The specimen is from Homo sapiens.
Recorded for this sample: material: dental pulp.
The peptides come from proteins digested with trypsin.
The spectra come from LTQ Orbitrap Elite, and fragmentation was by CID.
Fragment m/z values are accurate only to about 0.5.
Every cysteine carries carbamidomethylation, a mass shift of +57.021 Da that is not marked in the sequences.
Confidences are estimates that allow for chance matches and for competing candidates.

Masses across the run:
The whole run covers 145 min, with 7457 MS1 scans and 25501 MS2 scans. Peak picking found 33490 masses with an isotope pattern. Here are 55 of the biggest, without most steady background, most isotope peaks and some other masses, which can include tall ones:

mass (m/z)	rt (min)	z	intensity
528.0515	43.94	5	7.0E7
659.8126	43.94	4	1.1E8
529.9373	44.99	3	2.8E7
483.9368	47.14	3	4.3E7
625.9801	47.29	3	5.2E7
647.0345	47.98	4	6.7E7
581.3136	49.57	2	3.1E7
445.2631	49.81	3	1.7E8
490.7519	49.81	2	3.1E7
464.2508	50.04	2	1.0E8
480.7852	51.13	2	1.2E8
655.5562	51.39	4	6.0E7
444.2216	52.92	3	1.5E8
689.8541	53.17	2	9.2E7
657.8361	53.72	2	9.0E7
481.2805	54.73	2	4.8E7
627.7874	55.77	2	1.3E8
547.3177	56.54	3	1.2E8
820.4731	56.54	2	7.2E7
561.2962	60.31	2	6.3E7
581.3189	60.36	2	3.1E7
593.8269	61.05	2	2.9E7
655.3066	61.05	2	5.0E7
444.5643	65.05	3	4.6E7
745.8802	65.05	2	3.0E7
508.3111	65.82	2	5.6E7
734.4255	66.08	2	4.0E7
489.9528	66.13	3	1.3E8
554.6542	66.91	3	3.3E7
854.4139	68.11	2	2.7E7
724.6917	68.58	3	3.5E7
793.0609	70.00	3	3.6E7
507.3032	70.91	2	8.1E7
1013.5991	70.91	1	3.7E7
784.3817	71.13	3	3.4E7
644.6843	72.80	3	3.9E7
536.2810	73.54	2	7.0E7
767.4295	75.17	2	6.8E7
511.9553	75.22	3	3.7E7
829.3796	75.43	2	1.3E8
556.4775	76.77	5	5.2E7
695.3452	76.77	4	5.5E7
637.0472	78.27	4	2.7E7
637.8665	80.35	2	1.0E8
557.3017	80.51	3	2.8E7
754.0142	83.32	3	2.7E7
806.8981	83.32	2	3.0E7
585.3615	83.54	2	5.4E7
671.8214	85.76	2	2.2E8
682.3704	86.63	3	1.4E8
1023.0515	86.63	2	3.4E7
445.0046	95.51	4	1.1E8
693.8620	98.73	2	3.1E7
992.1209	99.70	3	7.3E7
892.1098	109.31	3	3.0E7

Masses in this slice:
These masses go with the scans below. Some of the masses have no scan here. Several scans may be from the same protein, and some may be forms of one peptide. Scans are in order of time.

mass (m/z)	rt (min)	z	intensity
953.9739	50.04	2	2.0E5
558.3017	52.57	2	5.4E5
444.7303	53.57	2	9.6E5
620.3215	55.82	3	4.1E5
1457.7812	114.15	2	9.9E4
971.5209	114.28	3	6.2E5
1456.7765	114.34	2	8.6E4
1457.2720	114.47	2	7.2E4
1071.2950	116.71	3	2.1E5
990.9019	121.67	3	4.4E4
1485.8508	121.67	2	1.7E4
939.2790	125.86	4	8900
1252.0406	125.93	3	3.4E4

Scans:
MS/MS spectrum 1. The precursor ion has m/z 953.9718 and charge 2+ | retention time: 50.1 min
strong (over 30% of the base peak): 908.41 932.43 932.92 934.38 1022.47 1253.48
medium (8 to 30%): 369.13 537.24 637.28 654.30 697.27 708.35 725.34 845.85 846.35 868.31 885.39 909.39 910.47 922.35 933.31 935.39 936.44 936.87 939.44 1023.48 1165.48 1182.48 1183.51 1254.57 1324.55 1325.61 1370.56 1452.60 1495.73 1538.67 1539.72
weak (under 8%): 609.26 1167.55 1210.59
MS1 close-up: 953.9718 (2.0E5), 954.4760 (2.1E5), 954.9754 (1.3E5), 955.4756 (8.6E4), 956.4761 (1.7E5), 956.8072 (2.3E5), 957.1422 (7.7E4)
Peak annotations: 369.13: y3 +PPR, 537.24: y5 +PA, 697.27: y6 +C, 1022.47: y9 +APR[Deamidated], 1182.48: y10 +C, 1253.48: y11 +A, 1324.55: y12 +A, 1452.60: y13 +Q, 654.30: b7, 725.34: b8 +A, 885.39: b9 +C, 1210.59: b12 +APR[Deamidated], 1370.56: b13 +C, 1538.67: b15 +PA, 934.38: y8-NH3, 1165.48: y10-NH3, 637.28: b7-NH3, 708.35: b8-NH3, 868.31: b9-NH3, 939.44: b10-NH3, 935.39: y8-NH3 iso1, 1023.48: y9 iso1, 1183.51: y10 iso1, 1254.57: y11 iso1, 1325.61: y12 iso1, 1539.72: b15 iso1
Candidates, best first:
#1 VGLNAQAACAPR[Deamidated]CPAPPR [40%]
From: Nestin (NES, P48681), if the peptide is right

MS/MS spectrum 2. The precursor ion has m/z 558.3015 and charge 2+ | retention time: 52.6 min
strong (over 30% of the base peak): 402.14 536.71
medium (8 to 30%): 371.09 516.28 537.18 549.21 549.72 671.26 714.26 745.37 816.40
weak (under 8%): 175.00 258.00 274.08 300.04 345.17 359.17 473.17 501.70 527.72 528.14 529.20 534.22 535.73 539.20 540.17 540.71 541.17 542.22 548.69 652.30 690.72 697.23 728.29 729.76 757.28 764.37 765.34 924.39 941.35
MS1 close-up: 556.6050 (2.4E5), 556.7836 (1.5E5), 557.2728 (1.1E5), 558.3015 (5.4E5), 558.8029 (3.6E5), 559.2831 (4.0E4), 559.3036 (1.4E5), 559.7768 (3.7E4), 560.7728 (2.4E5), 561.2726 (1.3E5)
Peak annotations: 175.00: y1 +R, 274.08: y2 +V, 345.17: y3 +A, 402.14: y4 +G, 745.37: y6 +WR[Deamidated], 816.40: y7 +A, 473.17: y8^2 +E, 501.70: y9^2 +G, 300.04: b3 +LGE, 371.09: b4 +A, 714.26: b6 +WR[Deamidated], 941.35: b9 +GAV, 542.22: y5-NH3, 728.29: y6-NH3, 539.20: b5-H2O, 697.23: b6-NH3, 924.39: b9-NH3, 529.20: a5, 549.21: precursor-H2O^2
Candidates, best first:
#1 LGEAWR[Deamidated]GAVR [90%]
From: Nestin (NES, P48681)

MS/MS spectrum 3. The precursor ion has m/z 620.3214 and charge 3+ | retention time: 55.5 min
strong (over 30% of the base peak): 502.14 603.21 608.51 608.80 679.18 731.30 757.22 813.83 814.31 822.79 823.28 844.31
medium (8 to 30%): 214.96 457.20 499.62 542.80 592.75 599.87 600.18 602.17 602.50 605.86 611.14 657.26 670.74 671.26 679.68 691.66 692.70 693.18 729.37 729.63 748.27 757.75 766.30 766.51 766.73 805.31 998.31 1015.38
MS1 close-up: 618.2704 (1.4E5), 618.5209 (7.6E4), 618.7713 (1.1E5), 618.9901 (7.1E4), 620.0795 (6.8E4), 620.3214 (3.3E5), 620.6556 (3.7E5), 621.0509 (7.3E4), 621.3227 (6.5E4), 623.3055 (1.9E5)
Peak annotations: 502.14: y6, 603.21: y7 +T, 731.30: y8 +Q, 844.31: y9 +L, 602.17: y12^2 +NSR[Deamidated], 766.73: y15^2 +EAE, 822.79: y16^2 +L, 214.96: b2 +TL, 457.20: b4 +LE, 657.26: b6 +AE, 1015.38: b9 +NSR[Deamidated], 679.18: b12^2 +LQT, 813.83: b16^2, 592.75: y12-H2O^2, 499.62: b9-NH3^2 or b9-H2O^2, 670.74: b12-NH3^2 or b12-H2O^2
Candidates, best first:
#1 TLLEAENSR[Deamidated]LQTPGGGSK [70%]
#2 TLLEAEN[Deamidated]SRLQTPGGGSK [20%]
From: Nestin (NES, P48681)

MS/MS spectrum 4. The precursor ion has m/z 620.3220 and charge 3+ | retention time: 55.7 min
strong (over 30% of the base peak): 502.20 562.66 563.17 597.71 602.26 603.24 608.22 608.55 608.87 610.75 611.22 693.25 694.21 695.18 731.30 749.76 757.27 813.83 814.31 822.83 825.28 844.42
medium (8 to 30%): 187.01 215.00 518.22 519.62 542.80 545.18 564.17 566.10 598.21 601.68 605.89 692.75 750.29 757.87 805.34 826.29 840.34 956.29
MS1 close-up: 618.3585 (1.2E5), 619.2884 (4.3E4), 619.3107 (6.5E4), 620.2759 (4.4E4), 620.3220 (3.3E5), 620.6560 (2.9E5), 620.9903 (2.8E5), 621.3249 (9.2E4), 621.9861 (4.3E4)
Peak annotations: 502.20: y6, 603.24: y7 +T, 731.30: y8 +Q, 844.42: y9 +L, 545.18: y11^2 +SR[Deamidated], 602.26: y12^2 +N, 822.83: y16^2, 215.00: b2 +TL, 692.75: y14-H2O^2, 840.34: b8-H2O, 187.01: a2
Candidates, best first:
#1 TLLEAENSR[Deamidated]LQTPGGGSK [25%]
#2 TLLEAEN[Deamidated]SRLQTPGGGSK [10%]
From: Nestin (NES, P48681), if the peptide is right

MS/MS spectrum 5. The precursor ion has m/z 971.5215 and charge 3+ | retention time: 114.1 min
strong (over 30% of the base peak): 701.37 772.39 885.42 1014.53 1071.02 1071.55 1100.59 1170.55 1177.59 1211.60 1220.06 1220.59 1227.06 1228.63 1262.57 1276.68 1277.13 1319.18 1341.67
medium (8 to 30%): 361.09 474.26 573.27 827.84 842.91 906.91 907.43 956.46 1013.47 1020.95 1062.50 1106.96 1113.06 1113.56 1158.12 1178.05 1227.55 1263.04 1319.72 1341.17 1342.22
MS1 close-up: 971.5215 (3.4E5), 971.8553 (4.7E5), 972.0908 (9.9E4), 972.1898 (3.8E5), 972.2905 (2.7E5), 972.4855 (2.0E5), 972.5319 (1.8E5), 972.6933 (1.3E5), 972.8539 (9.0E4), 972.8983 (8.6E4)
Peak annotations: 361.09: y3 +EGR, 474.26: y4 +L, 573.27: y5 +V, 701.37: y6 +Q, 772.39: y7 +A, 885.42: y8 +I, 1013.47: y9 +Q, 1100.59: y10 +S, 1228.63: y11 +Q, 1341.67: y12 +L, 827.84: y15^2 +KQG, 956.46: y17^2 +QE, 1020.95: y18^2 +E, 1113.06: y20^2 +AL, 1177.59: y21^2 +E, 1227.06: y22^2 +V, 1262.57: y23^2 +A, 1319.18: y24^2 +L, 842.91: b15^2, 906.91: b16^2 +Q, 1014.53: b18^2 +SQ, 1071.55: b19^2 +I, 1106.96: b20^2 +A, 1170.55: b21^2 +Q, 1220.59: b22^2 +V, 1276.68: b23^2 +L, 1341.17: b24^2 +E, 1062.50: b19-NH3^2 or b19-H2O^2
Candidates, best first:
#1 FQLAVEALEQEKQGLQSQIAQVLEGR [99%]
From: Nestin (NES, P48681)

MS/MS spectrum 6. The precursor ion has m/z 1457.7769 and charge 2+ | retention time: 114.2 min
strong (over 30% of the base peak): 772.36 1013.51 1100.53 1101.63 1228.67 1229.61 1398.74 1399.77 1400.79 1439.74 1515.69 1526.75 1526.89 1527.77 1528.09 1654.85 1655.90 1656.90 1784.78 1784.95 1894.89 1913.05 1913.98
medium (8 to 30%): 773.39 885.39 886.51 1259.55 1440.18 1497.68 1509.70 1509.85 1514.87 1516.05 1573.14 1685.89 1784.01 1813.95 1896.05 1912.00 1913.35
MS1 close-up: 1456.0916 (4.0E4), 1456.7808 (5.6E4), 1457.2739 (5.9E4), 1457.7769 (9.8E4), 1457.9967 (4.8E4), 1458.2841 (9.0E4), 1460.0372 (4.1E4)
Peak annotations: 772.36: y7, 885.39: y8 +I, 1013.51: y9 +Q, 1100.53: y10 +S, 1228.67: y11 +Q, 1398.74: y13 +GL, 1526.75: y14 +Q, 1654.85: y15 +K, 1784.01: y16 +E, 1913.05: y17 +Q[Deamidated], 1259.55: b11, 1515.69: b13 +KQ, 1685.89: b15 +GL, 1813.95: b16 +Q, 1509.70: y14-NH3, 1497.68: b13-H2O, 773.39: y7 iso1, 1399.77: y13 iso1
Candidates, best first:
#1 FQLAVEALEQ[Deamidated]EKQGLQSQIAQVLEGR as its M+1 isotope [50%]
#2 FQ[Deamidated]LAVEALEQEKQGLQSQIAQVLEGR as its M+1 isotope [30%]
#3 FQLAVEALEQEKQ[Deamidated]GLQSQIAQVLEGR as its M+1 isotope [10%]
From: Nestin (NES, P48681)

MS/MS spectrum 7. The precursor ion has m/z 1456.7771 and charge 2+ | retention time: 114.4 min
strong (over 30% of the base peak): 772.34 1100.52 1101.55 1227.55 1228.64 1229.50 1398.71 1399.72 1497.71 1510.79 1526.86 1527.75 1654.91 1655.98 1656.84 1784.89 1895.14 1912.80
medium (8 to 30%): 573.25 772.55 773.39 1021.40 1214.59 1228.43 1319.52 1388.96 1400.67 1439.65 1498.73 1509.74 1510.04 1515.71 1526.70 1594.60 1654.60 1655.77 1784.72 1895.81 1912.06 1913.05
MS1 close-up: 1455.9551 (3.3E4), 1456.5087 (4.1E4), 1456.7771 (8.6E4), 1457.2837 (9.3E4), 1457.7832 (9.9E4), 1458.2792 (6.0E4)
Same neutral mass as scan 5, in a different charge state and at about the same time. Shared peaks include scan 5's y5, y7, y10, y11, y18^2, y22^2 and y24^2.
Peak annotations: 573.25: y5, 772.34: y7 +AQ, 1100.52: y10 +SQI, 1228.64: y11 +Q, 1398.71: y13 +GL, 1526.86: y14 +Q, 1654.91: y15 +K, 1912.06: y17 +QE, 1021.40: y18^2 +E, 1227.55: y22^2, 1319.52: y24^2 +LA, 1509.74: y14-NH3, 1497.71: b13-NH3, 1101.55: y10 iso1, 1498.73: b13-NH3 iso1, 1655.77: y15 iso1
Candidates, best first:
#1 FQLAVEALEQEKQGLQSQIAQVLEGR [90%]
From: Nestin (NES, P48681)

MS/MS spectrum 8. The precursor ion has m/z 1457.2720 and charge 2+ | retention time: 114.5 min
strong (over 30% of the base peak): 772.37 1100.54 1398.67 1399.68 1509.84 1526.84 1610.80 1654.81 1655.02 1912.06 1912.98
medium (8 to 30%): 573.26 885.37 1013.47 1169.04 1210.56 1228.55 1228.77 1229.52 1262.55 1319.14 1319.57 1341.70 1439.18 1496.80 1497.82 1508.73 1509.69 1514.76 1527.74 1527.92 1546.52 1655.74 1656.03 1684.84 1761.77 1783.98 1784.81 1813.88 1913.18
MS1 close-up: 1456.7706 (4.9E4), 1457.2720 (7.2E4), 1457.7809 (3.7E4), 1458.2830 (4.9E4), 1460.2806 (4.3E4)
Peak annotations: 573.26: y5, 772.37: y7 +AQ, 885.37: y8 +I, 1013.47: y9 +Q, 1100.54: y10 +S, 1228.77: y11 +Q, 1341.70: y12 +L, 1398.67: y13 +G, 1526.84: y14 +Q, 1654.81: y15 +K, 1783.98: y16 +E, 1912.06: y17 +Q, 1262.55: y23^2, 1319.14: y24^2 +L, 1514.76: b13, 1684.84: b15 +GL, 1210.56: y11-H2O, 1508.73: y14-H2O, 1509.69: y14-NH3, 1496.80: b13-H2O, 1399.68: y13 iso1, 1497.82: b13-H2O iso1, 1527.74: y14 iso1, 1784.81: y16 iso1, 1912.98: y17 iso1
Candidates, best first:
#1 FQLAVEALEQEKQGLQSQIAQVLEGR as its M+1 isotope [80%]
#2 FQ[Deamidated]LAVEALEQEKQGLQSQIAQVLEGR [5%]
From: Nestin (NES, P48681)

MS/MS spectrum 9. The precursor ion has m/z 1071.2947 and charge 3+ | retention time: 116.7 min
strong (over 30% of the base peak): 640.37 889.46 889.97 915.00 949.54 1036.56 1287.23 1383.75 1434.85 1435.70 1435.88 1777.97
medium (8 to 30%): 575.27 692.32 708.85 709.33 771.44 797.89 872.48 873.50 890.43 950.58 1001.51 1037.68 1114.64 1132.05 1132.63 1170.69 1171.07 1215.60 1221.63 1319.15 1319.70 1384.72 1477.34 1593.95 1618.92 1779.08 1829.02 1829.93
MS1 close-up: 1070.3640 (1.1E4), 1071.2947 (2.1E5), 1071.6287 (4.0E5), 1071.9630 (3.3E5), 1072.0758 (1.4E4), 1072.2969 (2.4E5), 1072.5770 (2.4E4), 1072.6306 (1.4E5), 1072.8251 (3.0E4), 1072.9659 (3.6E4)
Peak annotations: 575.27: y5, 771.44: y7 +PV, 872.48: y8 +T, 1001.51: y9 +E, 1114.64: y10 +L, 1215.60: y11 +T, 1383.75: y13 +PA, 692.32: y13^2, 1593.95: y15 +PL, 797.89: y15^2, 1777.97: y17 +PS, 889.46: y17^2, 1132.63: y22^2, 1287.23: y25^2 +PVL, 640.37: b6, 949.54: b9 +PVL, 1036.56: b10 +S, 1434.85: b14, 1618.92: b16 +PS, 1829.02: b18 +PL, 915.00: b18^2, 1171.07: b23^2, 1221.63: b24^2 +T, 1319.70: b26^2 +PV, 1477.34: b29^2 +PAF, 873.50: y8 iso1, 950.58: b9 iso1, 1037.68: b10 iso1, 1384.72: y13 iso1, 1435.70: b14 iso1, 1779.08: y17 iso1, 1829.93: b18 iso1
Candidates, best first:
#1 RLGSLLPVLSPTSLPSPLPATLETPVPAFLK [90%]
From: Nestin (NES, P48681)

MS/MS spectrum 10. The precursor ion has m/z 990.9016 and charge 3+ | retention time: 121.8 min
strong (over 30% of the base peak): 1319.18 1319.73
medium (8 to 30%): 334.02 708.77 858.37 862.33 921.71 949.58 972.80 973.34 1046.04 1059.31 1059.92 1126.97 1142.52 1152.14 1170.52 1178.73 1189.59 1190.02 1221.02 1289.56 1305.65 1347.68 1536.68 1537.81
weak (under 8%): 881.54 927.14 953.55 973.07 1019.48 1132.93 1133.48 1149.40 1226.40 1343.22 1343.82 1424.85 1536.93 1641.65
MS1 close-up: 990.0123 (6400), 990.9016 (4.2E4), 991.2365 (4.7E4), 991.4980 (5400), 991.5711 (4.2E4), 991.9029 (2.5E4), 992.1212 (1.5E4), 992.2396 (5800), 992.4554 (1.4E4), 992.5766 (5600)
Relative to scan 9, the neutral mass is about 241.18 Da lighter. The peaks in common include scan 9's b9. Shifted by that mass: that scan's y5 to 334.02 (y3 here), y13 to 1142.52 (y11 here), y17 to 1536.68 (y15 here).
Peak annotations: 334.02: y3 +PAF, 1142.52: y11, 1536.68: y15, 949.58: b9, 1133.48: b11 +SP, 858.37: b17^2, 1170.52: b23^2, 1221.02: b24^2 +T, 1319.18: b26^2 +PV, 1019.48: b10-NH3, 708.77: b14-H2O^2
Candidates, best first:
#1 RLGSLLPVLSPTSLPSPLPATLETPVPAF [90%]
From: Nestin (NES, P48681)

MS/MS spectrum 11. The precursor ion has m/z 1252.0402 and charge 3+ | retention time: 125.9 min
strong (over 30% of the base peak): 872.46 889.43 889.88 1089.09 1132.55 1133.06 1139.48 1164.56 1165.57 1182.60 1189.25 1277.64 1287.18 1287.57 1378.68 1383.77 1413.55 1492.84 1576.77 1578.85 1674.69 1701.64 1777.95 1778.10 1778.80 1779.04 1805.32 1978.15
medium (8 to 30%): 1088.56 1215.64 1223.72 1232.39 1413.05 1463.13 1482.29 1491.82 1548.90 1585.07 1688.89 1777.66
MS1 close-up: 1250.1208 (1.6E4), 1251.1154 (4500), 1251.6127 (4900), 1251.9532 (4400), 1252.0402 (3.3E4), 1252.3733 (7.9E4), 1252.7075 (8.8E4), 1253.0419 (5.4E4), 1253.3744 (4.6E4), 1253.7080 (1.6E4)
Peak annotations: 872.46: y8, 1215.64: y11 +TLE, 1383.77: y13 +PA, 1778.10: y17, 1978.15: y19 +SL, 1089.09: y21^2 +PT, 1132.55: y22^2 +S, 1287.18: y25^2 +PVL, 1777.66: y34^2, 1277.64: b12, 1576.77: b15 +VLS, 1491.82: b29^2, 1463.13: y29-H2O^2, 1482.29: b29-H2O^2, 1548.90: a15
Candidates, best first:
#1 TPEGRRLGSLLPVLSPTSLPSPLPATLETPVPAFLK as its M+2 isotope [90%]
From: Nestin (NES, P48681)

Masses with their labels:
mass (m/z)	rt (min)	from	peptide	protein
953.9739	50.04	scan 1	VGLNAQAACAPR[Deamidated]CPAPPR (only a guess)	NES, if the peptide is right
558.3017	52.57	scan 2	LGEAWR[Deamidated]GAVR	NES
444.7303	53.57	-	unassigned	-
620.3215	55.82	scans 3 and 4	TLLEAENSR[Deamidated]LQTPGGGSK (site uncertain)	NES
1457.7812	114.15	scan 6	FQLAVEALEQ[Deamidated]EKQGLQSQIAQVLEGR as its M+1 isotope (uncertain)	NES
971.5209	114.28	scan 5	FQLAVEALEQEKQGLQSQIAQVLEGR	NES
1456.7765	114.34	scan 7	FQLAVEALEQEKQGLQSQIAQVLEGR	NES
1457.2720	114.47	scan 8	FQLAVEALEQEKQGLQSQIAQVLEGR as its M+1 isotope (modification uncertain)	NES
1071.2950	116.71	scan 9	RLGSLLPVLSPTSLPSPLPATLETPVPAFLK	NES
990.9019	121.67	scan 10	RLGSLLPVLSPTSLPSPLPATLETPVPAF	NES
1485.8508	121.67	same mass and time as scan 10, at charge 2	RLGSLLPVLSPTSLPSPLPATLETPVPAF	NES
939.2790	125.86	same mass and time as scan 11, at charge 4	TPEGRRLGSLLPVLSPTSLPSPLPATLETPVPAFLK as its M+2 isotope	NES
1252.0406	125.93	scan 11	TPEGRRLGSLLPVLSPTSLPSPLPATLETPVPAFLK as its M+2 isotope	NES

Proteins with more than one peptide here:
- Scans 2, 3, 5, 6, 7, 8, 9, 10 and 11: 6 peptides of Nestin (NES, P48681). These scans cover residues 182-191, 260-285, 304-321 and 338-373 of its 1621 residues. Scans 1 and 4 may belong here too.